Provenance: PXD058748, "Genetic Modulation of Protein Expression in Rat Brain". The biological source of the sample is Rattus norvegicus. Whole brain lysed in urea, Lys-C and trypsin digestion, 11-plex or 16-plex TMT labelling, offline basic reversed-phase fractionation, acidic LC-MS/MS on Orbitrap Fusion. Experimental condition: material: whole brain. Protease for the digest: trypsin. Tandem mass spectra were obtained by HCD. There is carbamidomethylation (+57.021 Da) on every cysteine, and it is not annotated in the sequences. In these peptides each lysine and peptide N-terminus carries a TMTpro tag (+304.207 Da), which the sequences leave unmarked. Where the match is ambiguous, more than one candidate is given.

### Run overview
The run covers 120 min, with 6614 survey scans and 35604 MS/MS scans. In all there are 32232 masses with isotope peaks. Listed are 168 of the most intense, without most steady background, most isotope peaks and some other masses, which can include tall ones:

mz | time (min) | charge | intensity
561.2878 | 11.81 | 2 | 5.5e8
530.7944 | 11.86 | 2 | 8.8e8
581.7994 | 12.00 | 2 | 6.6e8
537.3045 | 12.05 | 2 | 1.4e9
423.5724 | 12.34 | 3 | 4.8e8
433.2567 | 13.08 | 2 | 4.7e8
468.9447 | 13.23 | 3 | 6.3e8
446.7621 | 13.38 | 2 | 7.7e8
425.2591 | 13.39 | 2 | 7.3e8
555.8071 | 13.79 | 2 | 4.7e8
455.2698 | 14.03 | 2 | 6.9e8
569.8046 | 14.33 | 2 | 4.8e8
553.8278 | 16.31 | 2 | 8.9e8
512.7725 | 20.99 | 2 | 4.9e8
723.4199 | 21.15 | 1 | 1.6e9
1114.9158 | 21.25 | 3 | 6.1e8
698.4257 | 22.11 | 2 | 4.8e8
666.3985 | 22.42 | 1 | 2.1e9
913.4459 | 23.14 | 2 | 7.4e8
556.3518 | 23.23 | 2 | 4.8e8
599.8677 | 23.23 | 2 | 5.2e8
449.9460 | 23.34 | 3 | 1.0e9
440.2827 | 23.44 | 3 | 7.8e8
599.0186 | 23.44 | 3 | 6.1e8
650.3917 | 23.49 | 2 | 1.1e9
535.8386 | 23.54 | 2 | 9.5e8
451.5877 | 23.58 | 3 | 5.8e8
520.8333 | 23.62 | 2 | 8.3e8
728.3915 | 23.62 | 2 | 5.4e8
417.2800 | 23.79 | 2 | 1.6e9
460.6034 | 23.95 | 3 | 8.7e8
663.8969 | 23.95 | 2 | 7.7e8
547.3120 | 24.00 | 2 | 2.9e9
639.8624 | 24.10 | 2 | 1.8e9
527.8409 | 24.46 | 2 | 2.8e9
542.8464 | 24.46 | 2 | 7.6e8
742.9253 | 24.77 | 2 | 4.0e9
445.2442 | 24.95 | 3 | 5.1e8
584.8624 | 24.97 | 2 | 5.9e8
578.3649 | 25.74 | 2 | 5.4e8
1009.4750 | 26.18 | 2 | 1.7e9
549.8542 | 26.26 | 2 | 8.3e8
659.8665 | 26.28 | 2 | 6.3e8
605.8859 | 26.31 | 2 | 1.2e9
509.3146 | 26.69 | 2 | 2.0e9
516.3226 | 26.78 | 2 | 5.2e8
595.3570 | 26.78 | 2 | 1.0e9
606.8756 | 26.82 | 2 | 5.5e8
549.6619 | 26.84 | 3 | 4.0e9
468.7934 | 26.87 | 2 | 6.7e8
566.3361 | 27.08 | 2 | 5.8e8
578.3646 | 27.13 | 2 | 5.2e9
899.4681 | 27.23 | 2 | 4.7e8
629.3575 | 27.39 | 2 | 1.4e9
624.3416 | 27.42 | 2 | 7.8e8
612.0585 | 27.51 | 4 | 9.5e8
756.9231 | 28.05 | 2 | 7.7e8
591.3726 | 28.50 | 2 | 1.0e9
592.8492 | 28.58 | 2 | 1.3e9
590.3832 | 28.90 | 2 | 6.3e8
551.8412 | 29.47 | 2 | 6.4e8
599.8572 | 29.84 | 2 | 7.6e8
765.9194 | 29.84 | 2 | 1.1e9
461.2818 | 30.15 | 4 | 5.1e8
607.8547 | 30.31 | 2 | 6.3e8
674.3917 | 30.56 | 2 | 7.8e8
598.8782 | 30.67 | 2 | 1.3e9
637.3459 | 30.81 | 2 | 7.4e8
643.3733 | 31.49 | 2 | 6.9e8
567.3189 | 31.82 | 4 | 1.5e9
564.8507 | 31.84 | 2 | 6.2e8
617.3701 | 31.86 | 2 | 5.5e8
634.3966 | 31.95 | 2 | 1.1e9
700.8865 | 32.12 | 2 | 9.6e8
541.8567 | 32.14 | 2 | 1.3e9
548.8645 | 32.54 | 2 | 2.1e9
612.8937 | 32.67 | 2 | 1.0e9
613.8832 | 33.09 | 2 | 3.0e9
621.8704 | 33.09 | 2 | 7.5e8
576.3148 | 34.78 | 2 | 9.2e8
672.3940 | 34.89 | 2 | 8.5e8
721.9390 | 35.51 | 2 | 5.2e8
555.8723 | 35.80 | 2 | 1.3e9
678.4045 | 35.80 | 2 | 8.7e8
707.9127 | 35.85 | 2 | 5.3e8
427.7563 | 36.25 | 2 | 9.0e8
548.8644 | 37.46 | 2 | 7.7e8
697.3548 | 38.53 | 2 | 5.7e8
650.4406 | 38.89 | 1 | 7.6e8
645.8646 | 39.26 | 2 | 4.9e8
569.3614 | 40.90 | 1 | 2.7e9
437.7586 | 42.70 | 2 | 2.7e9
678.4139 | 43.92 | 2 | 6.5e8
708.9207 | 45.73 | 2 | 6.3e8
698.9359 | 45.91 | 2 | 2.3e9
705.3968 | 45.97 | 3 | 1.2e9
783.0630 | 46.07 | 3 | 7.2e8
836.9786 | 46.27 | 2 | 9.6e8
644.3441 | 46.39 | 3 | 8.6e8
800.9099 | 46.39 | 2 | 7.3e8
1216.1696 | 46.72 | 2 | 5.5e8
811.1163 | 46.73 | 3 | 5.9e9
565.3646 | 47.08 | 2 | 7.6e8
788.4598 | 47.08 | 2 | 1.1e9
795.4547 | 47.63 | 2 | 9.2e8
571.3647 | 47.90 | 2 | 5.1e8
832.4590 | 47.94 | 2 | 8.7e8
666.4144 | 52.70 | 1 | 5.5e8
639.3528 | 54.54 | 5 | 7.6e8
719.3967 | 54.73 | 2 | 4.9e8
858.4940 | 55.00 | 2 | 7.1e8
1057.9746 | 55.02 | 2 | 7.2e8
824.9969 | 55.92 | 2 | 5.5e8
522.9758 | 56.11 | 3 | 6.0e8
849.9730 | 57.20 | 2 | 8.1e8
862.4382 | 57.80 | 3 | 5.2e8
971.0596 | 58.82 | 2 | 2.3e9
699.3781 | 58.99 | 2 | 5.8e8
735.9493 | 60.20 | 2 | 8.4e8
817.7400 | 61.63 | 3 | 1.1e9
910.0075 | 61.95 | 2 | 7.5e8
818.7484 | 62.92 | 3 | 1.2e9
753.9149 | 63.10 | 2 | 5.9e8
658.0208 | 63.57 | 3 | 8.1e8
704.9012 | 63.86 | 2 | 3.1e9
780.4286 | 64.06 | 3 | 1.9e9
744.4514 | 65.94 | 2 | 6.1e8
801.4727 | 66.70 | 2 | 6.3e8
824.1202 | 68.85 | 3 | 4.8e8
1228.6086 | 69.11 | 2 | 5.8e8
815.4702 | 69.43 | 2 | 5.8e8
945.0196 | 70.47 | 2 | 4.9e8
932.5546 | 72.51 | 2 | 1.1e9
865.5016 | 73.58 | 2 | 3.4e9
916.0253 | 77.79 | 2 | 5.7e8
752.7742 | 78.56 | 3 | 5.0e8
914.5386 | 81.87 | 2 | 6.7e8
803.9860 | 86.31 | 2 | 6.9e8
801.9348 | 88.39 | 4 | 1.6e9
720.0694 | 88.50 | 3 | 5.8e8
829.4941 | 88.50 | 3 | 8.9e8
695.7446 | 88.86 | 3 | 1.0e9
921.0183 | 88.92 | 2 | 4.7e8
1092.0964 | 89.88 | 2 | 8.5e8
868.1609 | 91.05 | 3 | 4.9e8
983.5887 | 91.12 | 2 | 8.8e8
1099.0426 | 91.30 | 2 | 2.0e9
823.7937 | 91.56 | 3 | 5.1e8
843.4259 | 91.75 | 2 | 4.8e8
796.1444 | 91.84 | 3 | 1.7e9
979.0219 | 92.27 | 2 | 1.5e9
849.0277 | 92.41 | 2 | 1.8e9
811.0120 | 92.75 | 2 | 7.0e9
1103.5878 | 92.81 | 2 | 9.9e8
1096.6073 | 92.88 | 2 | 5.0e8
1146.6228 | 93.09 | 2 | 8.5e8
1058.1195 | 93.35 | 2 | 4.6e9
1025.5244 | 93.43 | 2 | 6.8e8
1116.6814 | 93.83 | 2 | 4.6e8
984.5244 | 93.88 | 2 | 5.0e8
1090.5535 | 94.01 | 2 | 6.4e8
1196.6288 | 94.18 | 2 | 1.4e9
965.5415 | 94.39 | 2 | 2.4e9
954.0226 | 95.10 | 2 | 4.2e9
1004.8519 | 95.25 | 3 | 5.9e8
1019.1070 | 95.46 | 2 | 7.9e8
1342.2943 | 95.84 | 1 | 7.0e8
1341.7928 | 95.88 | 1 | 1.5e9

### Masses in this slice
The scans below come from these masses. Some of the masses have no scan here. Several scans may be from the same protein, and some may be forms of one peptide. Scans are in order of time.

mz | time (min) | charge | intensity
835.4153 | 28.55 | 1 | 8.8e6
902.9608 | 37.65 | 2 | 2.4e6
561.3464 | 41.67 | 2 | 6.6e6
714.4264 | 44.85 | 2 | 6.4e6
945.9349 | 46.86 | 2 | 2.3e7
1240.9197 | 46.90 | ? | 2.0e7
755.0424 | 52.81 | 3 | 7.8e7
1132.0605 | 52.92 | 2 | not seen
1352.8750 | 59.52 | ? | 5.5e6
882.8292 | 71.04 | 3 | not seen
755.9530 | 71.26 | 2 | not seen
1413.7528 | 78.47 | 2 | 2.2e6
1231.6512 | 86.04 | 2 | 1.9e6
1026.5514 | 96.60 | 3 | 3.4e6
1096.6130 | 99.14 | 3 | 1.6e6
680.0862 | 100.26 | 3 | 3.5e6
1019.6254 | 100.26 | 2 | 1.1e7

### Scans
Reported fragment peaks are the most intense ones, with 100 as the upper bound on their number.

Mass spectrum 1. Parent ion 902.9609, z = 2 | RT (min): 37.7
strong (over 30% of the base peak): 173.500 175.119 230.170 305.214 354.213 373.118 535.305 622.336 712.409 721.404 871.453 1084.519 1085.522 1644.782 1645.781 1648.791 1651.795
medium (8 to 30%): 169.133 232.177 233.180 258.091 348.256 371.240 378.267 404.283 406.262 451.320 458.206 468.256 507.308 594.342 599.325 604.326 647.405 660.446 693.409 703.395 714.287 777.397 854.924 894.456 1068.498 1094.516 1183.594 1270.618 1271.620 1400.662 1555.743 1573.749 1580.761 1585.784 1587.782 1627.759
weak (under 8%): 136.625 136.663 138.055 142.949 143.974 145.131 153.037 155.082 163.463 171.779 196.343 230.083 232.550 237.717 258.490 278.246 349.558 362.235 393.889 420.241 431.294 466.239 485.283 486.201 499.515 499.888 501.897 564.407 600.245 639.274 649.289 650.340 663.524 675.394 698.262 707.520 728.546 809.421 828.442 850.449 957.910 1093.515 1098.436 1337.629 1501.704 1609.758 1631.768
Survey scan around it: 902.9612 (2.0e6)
Putative peptide: TESVPCDINNPVR
Confidence: 99%
Peak assignments: 175.119 [y1], 371.240 [y3], 485.283 [y4], 599.325 [y5], 712.409 [y6], 1084.519 [y9], 1183.594 [y10], 1270.618 [y11], 406.262 [b1], 535.305 [b2], 622.336 [b3], 721.404 [b4], 1093.515 [b7], 354.213 [y3-NH3], 468.256 [y4-NH3], 809.421 [y7-H2O], 604.326 [b3-H2O], 703.395 [b4-H2O], 378.267 [a1], 507.308 [a2], 594.342 [a3], 693.409 [a4], 894.456 [p-NH3 2+], 373.118 [PCD internal], 486.201 [PCDI internal], 600.245 [PCDIN internal], 714.287 [PCDINN internal], 305.214 [whole tag], 1094.516 [b7 13C], 1271.620 [y11 13C]

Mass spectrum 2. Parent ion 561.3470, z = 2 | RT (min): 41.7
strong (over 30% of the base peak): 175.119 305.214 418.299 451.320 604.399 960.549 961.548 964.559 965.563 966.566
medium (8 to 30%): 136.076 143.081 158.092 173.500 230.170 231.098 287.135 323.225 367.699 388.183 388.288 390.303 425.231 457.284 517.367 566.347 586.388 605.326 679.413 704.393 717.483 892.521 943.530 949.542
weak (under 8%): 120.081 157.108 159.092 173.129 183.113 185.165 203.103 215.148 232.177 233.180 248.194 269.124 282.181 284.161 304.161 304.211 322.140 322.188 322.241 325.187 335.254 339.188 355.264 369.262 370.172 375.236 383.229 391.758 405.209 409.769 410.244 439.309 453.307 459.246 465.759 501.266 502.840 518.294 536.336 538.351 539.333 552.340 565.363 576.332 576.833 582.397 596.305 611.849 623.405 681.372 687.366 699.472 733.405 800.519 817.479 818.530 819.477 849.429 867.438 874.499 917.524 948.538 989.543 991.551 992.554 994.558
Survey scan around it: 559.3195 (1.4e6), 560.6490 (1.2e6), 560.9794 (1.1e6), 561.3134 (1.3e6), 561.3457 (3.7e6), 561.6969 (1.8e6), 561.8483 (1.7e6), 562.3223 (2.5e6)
Putative peptide: LVSLTER
Confidence: 80%
Competing matches: IVSITER (prob. 20%)
Peak assignments (best match): 175.119 [y1], 304.161 [y2], 405.209 [y3], 518.294 [y4], 605.326 [y5], 704.393 [y6], 418.299 [b1], 517.367 [b2], 604.399 [b3], 717.483 [b4], 818.530 [b5], 157.108 [y1-H2O], 158.092 [y1-NH3], 287.135 [y2-NH3], 388.183 [y3-NH3], 501.266 [y4-NH3], 687.366 [y6-NH3], 586.388 [b3-H2O], 699.472 [b4-H2O], 800.519 [b5-H2O], 390.303 [a1], 552.340 [p-H2O 2+], 305.214 [whole tag]

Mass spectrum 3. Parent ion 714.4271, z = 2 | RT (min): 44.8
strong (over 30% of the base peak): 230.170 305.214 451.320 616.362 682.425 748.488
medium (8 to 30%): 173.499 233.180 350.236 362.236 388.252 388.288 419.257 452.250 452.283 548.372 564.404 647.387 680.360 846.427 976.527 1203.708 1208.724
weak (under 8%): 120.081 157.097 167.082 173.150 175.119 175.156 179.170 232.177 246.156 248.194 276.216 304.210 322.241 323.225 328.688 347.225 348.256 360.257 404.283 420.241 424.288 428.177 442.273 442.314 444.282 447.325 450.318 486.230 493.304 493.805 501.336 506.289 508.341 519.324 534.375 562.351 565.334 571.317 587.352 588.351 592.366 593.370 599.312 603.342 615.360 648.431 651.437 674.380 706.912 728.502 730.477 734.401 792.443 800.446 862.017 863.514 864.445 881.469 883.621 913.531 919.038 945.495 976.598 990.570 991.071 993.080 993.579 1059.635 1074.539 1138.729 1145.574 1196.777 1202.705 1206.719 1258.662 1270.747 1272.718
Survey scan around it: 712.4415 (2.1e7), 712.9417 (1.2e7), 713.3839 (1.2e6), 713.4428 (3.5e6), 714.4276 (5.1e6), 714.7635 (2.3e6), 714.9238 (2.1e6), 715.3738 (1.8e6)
Putative peptide: M[+15.9949]LDPSIK
Confidence: 99%
Peak assignments: 451.320 [y1], 564.404 [y2], 651.437 [y3], 748.488 [y4], 863.514 [y5], 976.598 [y6], 452.250 [b1], 565.334 [b2], 680.360 [b3], 864.445 [b5], 730.477 [y4-H2O], 501.336 [b2-CH4SO], 616.362 [b3-CH4SO], 800.446 [b5-CH4SO], 846.427 [b5-H2O], 913.531 [b6-CH4SO], 682.425 [p-CH4SO 2+], 305.214 [whole tag]

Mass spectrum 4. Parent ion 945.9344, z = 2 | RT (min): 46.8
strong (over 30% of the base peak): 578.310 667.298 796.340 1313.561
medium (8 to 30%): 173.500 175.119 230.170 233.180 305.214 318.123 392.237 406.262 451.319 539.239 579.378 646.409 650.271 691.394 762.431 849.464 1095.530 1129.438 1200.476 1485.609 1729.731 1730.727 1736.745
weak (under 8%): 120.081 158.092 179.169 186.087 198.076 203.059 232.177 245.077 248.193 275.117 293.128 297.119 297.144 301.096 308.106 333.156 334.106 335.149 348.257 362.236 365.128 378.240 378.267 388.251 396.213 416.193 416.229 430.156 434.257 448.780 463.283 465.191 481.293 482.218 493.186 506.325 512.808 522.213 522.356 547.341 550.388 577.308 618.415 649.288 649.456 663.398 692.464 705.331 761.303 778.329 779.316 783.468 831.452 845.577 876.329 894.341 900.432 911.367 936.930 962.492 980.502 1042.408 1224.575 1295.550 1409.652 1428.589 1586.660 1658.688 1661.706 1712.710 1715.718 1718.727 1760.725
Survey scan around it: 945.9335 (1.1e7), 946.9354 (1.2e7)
Putative peptide: TGDIASMDEQGFCR
Confidence: 99%
Peak assignments: 175.119 [y1], 335.149 [y2], 482.218 [y3], 539.239 [y4], 667.298 [y5], 796.340 [y6], 911.367 [y7], 1042.408 [y8], 1129.438 [y9], 1200.476 [y10], 1313.561 [y11], 1428.589 [y12], 1485.609 [y13], 406.262 [b1], 463.283 [b2], 578.310 [b3], 691.394 [b4], 762.431 [b5], 849.464 [b6], 980.502 [b7], 1095.530 [b8], 1224.575 [b9], 1409.652 [b11], 158.092 [y1-NH3], 318.123 [y2-NH3], 465.191 [y3-NH3], 522.213 [y4-NH3], 650.271 [y5-NH3], 778.329 [y6-H2O], 779.316 [y6-NH3], 894.341 [y7-NH3], 1295.550 [y11-H2O], 831.452 [b6-H2O], 962.492 [b7-H2O], 378.267 [a1], 663.398 [a4], 936.930 [p-H2O 2+], 186.087 [QG internal], 245.077 [DE internal], 308.106 [FC internal], 333.156 [QGF internal], 334.106 [SMD internal], 365.128 [GFC internal], 430.156 [DEQG internal], 493.186 [QGFC internal], 120.081 [immonium F], 305.214 [whole tag]

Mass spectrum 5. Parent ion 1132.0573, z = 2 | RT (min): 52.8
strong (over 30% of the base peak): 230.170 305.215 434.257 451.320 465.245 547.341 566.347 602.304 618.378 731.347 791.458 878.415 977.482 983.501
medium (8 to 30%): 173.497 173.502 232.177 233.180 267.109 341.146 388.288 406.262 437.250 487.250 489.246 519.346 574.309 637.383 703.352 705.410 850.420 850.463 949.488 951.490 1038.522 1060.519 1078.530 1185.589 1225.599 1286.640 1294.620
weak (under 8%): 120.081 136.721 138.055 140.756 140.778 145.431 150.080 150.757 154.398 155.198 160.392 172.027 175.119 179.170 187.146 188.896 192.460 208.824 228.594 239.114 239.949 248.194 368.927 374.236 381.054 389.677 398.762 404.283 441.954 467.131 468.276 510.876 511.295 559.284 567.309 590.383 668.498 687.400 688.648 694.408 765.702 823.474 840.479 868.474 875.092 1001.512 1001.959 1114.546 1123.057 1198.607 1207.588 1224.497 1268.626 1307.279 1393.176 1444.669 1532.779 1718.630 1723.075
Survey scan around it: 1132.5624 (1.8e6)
Putative peptide: CHEFVTFSCPGADK
Confidence: 99%
Peak assignments: 451.320 [y1], 566.347 [y2], 637.383 [y3], 694.408 [y4], 791.458 [y5], 951.490 [y6], 1038.522 [y7], 1185.589 [y8], 1286.640 [y9], 1532.779 [y11], 465.245 [b1], 602.304 [b2], 731.347 [b3], 878.415 [b4], 977.482 [b5], 1078.530 [b6], 1225.599 [b7], 1268.626 [y9-H2O], 1060.519 [b6-H2O], 1207.588 [b7-H2O], 1294.620 [b8-H2O], 437.250 [a1], 574.309 [a2], 703.352 [a3], 850.420 [a4], 949.488 [a5], 1123.057 [p-H2O 2+], 239.114 [HE-CO internal], 267.109 [HE internal], 341.146 [PGAD internal], 120.081 [immonium F], 305.215 [whole tag]

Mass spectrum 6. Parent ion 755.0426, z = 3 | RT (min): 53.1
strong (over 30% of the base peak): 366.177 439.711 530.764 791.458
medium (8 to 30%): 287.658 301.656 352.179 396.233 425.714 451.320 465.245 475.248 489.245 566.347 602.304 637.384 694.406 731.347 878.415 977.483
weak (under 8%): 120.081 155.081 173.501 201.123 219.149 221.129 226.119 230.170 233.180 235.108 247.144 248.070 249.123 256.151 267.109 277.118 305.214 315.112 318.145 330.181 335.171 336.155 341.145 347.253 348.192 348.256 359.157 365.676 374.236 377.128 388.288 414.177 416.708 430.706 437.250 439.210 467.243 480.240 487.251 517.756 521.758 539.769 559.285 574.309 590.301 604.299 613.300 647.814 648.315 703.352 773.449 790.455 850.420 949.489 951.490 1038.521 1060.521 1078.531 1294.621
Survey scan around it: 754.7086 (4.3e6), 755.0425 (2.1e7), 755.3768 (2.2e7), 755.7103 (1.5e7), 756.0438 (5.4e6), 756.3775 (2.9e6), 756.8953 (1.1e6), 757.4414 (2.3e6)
Same neutral mass as scan 5, in a different charge state and at about the same time. Recurring here: that scan's b6, y1, y2, y3, y4, y5, y6 and y7.
Putative peptide: CHEFVTFSCPGADK
Confidence: 99%
Peak assignments: 451.320 [y1], 566.347 [y2], 637.384 [y3], 694.406 [y4], 791.458 [y5], 396.233 [y5 2+], 951.490 [y6], 1038.521 [y7], 465.245 [b1], 602.304 [b2], 301.656 [b2 2+], 731.347 [b3], 366.177 [b3 2+], 878.415 [b4], 439.711 [b4 2+], 977.483 [b5], 489.245 [b5 2+], 1078.531 [b6], 539.769 [b6 2+], 613.300 [b7 2+], 773.449 [y5-H2O], 467.243 [y6-H2O 2+], 430.706 [b4-H2O 2+], 480.240 [b5-H2O 2+], 1060.521 [b6-H2O], 530.764 [b6-H2O 2+], 604.299 [b7-H2O 2+], 1294.621 [b8-H2O], 647.814 [b8-H2O 2+], 437.250 [a1], 574.309 [a2], 703.352 [a3], 850.420 [a4], 949.489 [a5], 155.081 [PG internal], 201.123 [VT internal], 219.149 [FV-CO internal], 221.129 [TF-CO internal], 226.119 [PGA internal], 235.108 [FS internal], 247.144 [FV internal], 248.070 [SC internal], 249.123 [TF internal], 267.109 [HE internal], 277.118 [EF internal], 315.112 [CPG internal], 318.145 [TFS-H2O internal], 330.181 [FVT-H2O internal], 336.155 [TFS internal], 341.145 [PGAD internal], 348.192 [FVT internal], 414.177 [HEF internal], 120.081 [immonium F], 305.214 [whole tag], 648.315 [b8-H2O 2+ 13C]

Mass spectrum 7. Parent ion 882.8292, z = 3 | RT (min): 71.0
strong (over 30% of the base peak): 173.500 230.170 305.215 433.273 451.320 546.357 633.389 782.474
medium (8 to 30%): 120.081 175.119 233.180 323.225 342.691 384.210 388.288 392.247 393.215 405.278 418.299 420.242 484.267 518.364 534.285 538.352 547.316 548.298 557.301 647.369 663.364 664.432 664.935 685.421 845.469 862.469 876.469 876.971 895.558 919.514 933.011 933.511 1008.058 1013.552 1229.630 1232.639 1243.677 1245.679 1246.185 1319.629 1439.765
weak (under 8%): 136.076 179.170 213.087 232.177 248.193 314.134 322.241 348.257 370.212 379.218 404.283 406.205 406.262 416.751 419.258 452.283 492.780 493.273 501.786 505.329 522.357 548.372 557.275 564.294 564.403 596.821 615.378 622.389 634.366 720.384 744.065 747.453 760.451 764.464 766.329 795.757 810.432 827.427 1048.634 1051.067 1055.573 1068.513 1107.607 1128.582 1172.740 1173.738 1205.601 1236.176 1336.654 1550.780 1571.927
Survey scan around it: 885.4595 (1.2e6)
Putative peptide: QLSPDTEEDKLPFSK
Confidence: 99%
Peak assignments: 451.320 [y1], 538.352 [y2], 685.421 [y3], 782.474 [y4], 895.558 [y5], 664.432 [y6 2+], 1571.927 [y8], 1051.067 [y13 2+], 1107.607 [y14 2+], 433.273 [b1], 546.357 [b2], 633.389 [b3], 845.469 [b5], 1319.629 [b9], 876.469 [b10 2+], 933.011 [b11 2+], 764.464 [y4-H2O], 615.378 [b3-H2O], 405.278 [a1], 518.364 [a2], 314.134 [PDT internal], 120.081 [immonium F], 305.215 [whole tag], 664.935 [y6 2+ 13C], 876.971 [b10 2+ 13C]

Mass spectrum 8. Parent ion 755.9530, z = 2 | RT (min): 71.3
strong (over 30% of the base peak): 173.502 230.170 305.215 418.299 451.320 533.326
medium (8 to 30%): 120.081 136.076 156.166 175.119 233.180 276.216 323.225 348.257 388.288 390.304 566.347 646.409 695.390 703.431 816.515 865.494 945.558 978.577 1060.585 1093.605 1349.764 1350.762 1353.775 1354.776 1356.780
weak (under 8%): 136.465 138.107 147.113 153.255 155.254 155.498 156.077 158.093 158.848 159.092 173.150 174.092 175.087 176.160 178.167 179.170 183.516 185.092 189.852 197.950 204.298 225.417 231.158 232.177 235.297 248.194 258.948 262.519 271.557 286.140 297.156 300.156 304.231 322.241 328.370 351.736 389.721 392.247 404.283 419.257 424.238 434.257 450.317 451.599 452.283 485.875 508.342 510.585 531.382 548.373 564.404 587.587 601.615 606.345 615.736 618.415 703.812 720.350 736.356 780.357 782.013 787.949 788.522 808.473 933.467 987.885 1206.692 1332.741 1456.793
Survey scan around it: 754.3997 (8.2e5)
Putative peptide: LDLGLEDK
Confidence: 99%
Peak assignments: 451.320 [y1], 566.347 [y2], 695.390 [y3], 808.473 [y4], 865.494 [y5], 978.577 [y6], 1093.605 [y7], 418.299 [b1], 533.326 [b2], 646.409 [b3], 703.431 [b4], 816.515 [b5], 945.558 [b6], 1060.585 [b7], 390.304 [a1], 618.415 [a3], 788.522 [a5], 286.140 [DLG internal], 300.156 [GLE internal], 305.215 [whole tag]

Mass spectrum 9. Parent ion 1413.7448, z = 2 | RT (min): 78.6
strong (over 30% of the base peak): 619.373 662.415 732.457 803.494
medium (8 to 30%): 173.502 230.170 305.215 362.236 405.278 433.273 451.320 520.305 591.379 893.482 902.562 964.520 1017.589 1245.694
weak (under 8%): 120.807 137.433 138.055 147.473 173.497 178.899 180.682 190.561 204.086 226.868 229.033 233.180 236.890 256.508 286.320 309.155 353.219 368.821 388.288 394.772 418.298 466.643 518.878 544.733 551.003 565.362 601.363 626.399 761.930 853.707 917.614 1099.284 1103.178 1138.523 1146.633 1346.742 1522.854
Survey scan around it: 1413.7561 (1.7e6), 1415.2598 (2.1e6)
Putative peptide: GASVLAVDENGYTPALACAPNK
Confidence: 99%
Peak assignments: 451.320 [y1], 565.362 [y2], 662.415 [y3], 893.482 [y5], 964.520 [y6], 1245.694 [y9], 1346.742 [y10], 362.236 [b1], 433.273 [b2], 520.305 [b3], 619.373 [b4], 732.457 [b5], 803.494 [b6], 902.562 [b7], 1017.589 [b8], 1146.633 [b9], 601.363 [b4-H2O], 405.278 [a2], 591.379 [a4], 353.219 [PALA internal], 305.215 [whole tag]

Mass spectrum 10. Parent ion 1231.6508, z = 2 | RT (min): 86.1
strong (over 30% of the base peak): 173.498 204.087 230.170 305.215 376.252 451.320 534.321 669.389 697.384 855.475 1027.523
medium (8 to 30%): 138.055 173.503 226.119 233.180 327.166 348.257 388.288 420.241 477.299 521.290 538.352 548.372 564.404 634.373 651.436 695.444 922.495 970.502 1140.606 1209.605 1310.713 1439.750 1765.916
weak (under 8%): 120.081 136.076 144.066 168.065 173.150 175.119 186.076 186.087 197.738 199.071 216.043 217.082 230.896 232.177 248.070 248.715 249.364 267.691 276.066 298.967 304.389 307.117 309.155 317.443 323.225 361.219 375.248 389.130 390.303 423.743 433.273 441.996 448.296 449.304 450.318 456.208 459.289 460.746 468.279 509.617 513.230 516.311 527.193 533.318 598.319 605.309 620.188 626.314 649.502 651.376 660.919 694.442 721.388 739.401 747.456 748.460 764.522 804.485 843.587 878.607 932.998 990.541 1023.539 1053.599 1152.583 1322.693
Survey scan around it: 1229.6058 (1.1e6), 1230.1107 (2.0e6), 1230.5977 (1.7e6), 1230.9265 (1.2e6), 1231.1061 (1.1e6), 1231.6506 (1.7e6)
Putative peptide: ATGYPQTEGLLGDCMLK
Confidence: 99%
Peak assignments: 451.320 [y1], 564.404 [y2], 695.444 [y3], 855.475 [y4], 970.502 [y5], 1027.523 [y6], 1140.606 [y7], 1310.713 [y9], 1439.750 [y10], 1765.916 [y13], 376.252 [b1], 477.299 [b2], 534.321 [b3], 697.384 [b4], 922.495 [b6], 1023.539 [b7], 1152.583 [b8], 1209.605 [b9], 1322.693 [b10], 459.289 [b2-H2O], 516.311 [b3-H2O], 348.257 [a1], 449.304 [a2], 669.389 [a4], 226.119 [PQ internal], 248.070 [DC-CO internal], 276.066 [DC internal], 309.155 [PQT-H2O internal], 327.166 [PQT internal], 456.208 [PQTE internal], 513.230 [PQTEG internal], 626.314 [PQTEGL internal], 136.076 [immonium Y], 305.215 [whole tag]

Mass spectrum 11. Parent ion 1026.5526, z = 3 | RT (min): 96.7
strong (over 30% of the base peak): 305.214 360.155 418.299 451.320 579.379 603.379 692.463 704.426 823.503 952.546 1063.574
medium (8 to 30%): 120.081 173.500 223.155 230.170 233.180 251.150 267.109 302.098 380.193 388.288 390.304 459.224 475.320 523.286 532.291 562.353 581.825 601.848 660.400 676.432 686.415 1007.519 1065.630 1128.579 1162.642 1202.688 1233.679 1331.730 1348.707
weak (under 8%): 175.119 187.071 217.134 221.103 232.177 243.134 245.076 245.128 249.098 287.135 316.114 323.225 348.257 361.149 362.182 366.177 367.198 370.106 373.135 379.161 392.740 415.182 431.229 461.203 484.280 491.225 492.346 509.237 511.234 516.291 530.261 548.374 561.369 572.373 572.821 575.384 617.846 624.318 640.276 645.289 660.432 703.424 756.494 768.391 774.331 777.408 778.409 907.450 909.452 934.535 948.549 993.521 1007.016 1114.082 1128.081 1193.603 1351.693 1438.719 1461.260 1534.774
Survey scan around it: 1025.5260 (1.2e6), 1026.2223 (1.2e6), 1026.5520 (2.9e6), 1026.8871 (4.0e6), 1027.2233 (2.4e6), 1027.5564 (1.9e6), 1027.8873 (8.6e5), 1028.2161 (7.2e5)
Putative peptide: LGQTPFDVADEGLVEHLEMLQK
Confidence: 99%
Peak assignments: 451.320 [y1], 579.379 [y2], 692.463 [y3], 823.503 [y4], 952.546 [y5], 1065.630 [y6], 1202.688 [y7], 601.848 [y7 2+], 1331.730 [y8], 418.299 [b1], 475.320 [b2], 603.379 [b3], 704.426 [b4], 948.549 [b6], 1063.574 [b7], 1162.642 [b8], 1233.679 [b9], 1348.707 [b10], 1534.774 [b12], 1007.016 [b16 2+], 1128.081 [b18 2+], 1193.603 [b19 2+], 561.369 [y2-H2O], 562.353 [y2-NH3], 934.535 [y5-H2O], 686.415 [b4-H2O], 390.304 [a1], 575.384 [a3], 676.432 [a4], 187.071 [AD internal], 217.134 [PF-CO internal], 223.155 [HL-CO internal], 243.134 [LE internal], 245.076 [DE internal], 245.128 [PF internal], 249.098 [EH-H2O internal], 251.150 [HL internal], 267.109 [EH internal], 287.135 [GQT internal], 302.098 [DEG internal], 316.114 [ADE internal], 360.155 [PFD internal], 362.182 [EHL-H2O internal], 366.177 [VEH internal], 373.135 [ADEG internal], 380.193 [EHL internal], 415.182 [VADE internal], 459.224 [PFDV internal], 461.203 [TPFD internal], 509.237 [EHLE internal], 511.234 [HLEM internal], 530.261 [PFDVA internal], 645.289 [PFDVAD internal], 120.081 [immonium F], 305.214 [whole tag], 1007.519 [b16 2+ 13C], 1128.579 [b18 2+ 13C]

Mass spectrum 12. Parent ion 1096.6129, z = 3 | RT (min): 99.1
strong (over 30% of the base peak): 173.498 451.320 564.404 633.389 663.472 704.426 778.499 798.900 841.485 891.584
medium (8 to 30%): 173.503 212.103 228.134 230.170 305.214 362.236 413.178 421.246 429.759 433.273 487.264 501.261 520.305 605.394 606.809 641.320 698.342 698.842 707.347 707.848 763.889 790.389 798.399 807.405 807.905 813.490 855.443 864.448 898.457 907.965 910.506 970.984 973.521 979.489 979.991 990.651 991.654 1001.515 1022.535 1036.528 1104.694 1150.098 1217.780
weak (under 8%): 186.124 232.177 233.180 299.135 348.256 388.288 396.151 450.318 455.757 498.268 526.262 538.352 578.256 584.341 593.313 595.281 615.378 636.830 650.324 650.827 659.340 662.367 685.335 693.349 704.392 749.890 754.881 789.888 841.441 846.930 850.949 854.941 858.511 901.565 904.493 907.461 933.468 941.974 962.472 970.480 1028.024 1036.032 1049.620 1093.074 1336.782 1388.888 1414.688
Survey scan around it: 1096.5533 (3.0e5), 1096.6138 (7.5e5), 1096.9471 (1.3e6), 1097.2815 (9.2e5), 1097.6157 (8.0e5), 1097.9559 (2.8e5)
Putative peptide: GASIAHCPNSNLSLSSGLLNVLDVLK
Confidence: 99%
Peak assignments: 451.320 [y1], 564.404 [y2], 663.472 [y3], 778.499 [y4], 891.584 [y5], 990.651 [y6], 1104.694 [y7], 1217.780 [y8], 362.236 [b1], 433.273 [b2], 520.305 [b3], 633.389 [b4], 704.426 [b5], 841.485 [b6], 421.246 [b6 2+], 1001.515 [b7], 501.261 [b7 2+], 606.809 [b9 2+], 650.324 [b10 2+], 707.347 [b11 2+], 763.889 [b12 2+], 807.405 [b13 2+], 907.461 [b15 2+], 979.489 [b17 2+], 1036.032 [b18 2+], 615.378 [b4-H2O], 641.320 [b10-H2O 2+], 698.342 [b11-H2O 2+], 754.881 [b12-H2O 2+], 798.399 [b13-H2O 2+], 854.941 [b14-H2O 2+], 898.457 [b15-H2O 2+], 941.974 [b16-H2O 2+], 970.480 [b17-H2O 2+], 970.984 [b17-NH3 2+], 605.394 [a4], 813.490 [a6], 973.521 [a7], 212.103 [PN internal], 228.134 [NL internal], 299.135 [PNS internal], 413.178 [PNSN internal], 526.262 [PNSNL internal], 305.214 [whole tag], 698.842 [b11-H2O 2+ 13C], 707.848 [b11 2+ 13C], 798.900 [b13-H2O 2+ 13C], 807.905 [b13 2+ 13C], 907.965 [b15 2+ 13C], 979.991 [b17 2+ 13C], 991.654 [y6 13C], 1036.528 [b18 2+ 13C]

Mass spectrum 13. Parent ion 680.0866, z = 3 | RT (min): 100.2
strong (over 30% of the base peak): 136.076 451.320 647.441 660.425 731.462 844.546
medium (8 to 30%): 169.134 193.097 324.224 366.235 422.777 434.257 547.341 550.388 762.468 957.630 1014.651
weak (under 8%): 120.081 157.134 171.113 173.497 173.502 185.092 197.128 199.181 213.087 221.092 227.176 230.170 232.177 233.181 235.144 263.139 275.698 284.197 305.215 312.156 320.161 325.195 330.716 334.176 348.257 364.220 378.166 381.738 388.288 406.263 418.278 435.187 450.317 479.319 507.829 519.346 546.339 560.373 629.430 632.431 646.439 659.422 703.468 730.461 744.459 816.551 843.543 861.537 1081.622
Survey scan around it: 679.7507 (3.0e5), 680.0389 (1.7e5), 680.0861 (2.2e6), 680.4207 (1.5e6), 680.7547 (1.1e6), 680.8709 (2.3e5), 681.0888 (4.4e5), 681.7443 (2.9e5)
Putative peptide: EILALIGYVDPVK
Confidence: 99%
Peak assignments: 451.320 [y1], 550.388 [y2], 275.698 [y2 2+], 647.441 [y3], 324.224 [y3 2+], 762.468 [y4], 381.738 [y4 2+], 861.537 [y5], 1081.622 [y7], 434.257 [b1], 547.341 [b2], 660.425 [b3], 731.462 [b4], 844.546 [b5], 957.630 [b6], 1014.651 [b7], 629.430 [y3-H2O], 744.459 [y4-H2O], 406.263 [a1], 519.346 [a2], 632.431 [a3], 703.468 [a4], 816.551 [a5], 169.134 [PV-CO internal], 171.113 [IG internal], 185.092 [DP-CO internal], 193.097 [GY-CO internal], 197.128 [PV internal], 199.181 [IL-CO internal], 213.087 [DP internal], 221.092 [GY internal], 227.176 [IL internal], 235.144 [YV-CO internal], 263.139 [YV internal], 284.197 [LIG internal], 312.156 [VDP internal], 320.161 [GYV internal], 334.176 [IGY internal], 378.166 [YVD internal], 435.187 [GYVD internal], 136.076 [immonium Y], 305.215 [whole tag]

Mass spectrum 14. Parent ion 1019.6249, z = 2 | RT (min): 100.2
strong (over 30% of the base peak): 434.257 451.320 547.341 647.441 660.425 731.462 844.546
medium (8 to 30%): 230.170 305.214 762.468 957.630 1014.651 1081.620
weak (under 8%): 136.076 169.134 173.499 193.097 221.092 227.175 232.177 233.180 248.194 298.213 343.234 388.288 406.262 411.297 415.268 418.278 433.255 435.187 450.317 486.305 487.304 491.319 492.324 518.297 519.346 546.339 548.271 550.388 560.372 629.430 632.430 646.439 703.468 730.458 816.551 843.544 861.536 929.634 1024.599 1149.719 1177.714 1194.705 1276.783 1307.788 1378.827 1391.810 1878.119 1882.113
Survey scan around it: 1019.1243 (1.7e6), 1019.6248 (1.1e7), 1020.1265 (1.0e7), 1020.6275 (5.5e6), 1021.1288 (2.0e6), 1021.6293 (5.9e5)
The same neutral mass as scan 13, at another charge and at about the same time. Shared peaks include scan 13's b6, b7, y1, y2, y3, y4, y5 and y7.
Putative peptide: EILALIGYVDPVK
Confidence: 99%
Peak assignments: 451.320 [y1], 550.388 [y2], 647.441 [y3], 762.468 [y4], 861.536 [y5], 1024.599 [y6], 1081.620 [y7], 1194.705 [y8], 1307.788 [y9], 1378.827 [y10], 434.257 [b1], 547.341 [b2], 660.425 [b3], 731.462 [b4], 844.546 [b5], 957.630 [b6], 1014.651 [b7], 1177.714 [b8], 1276.783 [b9], 1391.810 [b10], 629.430 [y3-H2O], 406.262 [a1], 519.346 [a2], 632.430 [a3], 703.468 [a4], 816.551 [a5], 929.634 [a6], 1149.719 [a8], 193.097 [GY-CO internal], 221.092 [GY internal], 227.175 [IL internal], 298.213 [ILA internal], 411.297 [ILAL internal], 435.187 [GYVD internal], 136.076 [immonium Y], 305.214 [whole tag]

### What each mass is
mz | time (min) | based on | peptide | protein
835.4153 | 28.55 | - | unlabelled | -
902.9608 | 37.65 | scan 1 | TESVPCDINNPVR | Ksr2
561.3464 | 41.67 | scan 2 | LVSLTER (I or L uncertain) | Dusp23
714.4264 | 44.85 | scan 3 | M[+15.9949]LDPSIK | Mat2b
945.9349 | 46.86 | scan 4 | TGDIASMDEQGFCR | Acsf2
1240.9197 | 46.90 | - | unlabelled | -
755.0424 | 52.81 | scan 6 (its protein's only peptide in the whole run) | CHEFVTFSCPGADK | Prkca (or a close relative) (rests on one peptide)
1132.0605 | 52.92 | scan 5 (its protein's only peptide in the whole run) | CHEFVTFSCPGADK | Prkca (or a close relative) (rests on one peptide)
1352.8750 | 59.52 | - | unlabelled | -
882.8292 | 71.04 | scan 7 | QLSPDTEEDKLPFSK | Ksr2
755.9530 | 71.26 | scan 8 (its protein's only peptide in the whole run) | LDLGLEDK | Xrcc1 (rests on one peptide)
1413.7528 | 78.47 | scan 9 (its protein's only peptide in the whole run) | GASVLAVDENGYTPALACAPNK | Ankrd28 (rests on one peptide)
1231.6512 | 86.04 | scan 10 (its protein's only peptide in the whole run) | ATGYPQTEGLLGDCMLK | Sh3gl3 (rests on one peptide)
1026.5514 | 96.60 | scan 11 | LGQTPFDVADEGLVEHLEMLQK | Ppp1r12b
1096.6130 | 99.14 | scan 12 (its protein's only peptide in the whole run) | GASIAHCPNSNLSLSSGLLNVLDVLK | Gda (rests on one peptide)
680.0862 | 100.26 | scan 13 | EILALIGYVDPVK | Pnpla8
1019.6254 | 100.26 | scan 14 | EILALIGYVDPVK | Pnpla8

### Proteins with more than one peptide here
- Scans 1 and 7: 2 peptides of Kinase suppressor of ras 2 (Ksr2, M0RBD3). These scans cover residues 472-484 and 839-853 of its 950 residues.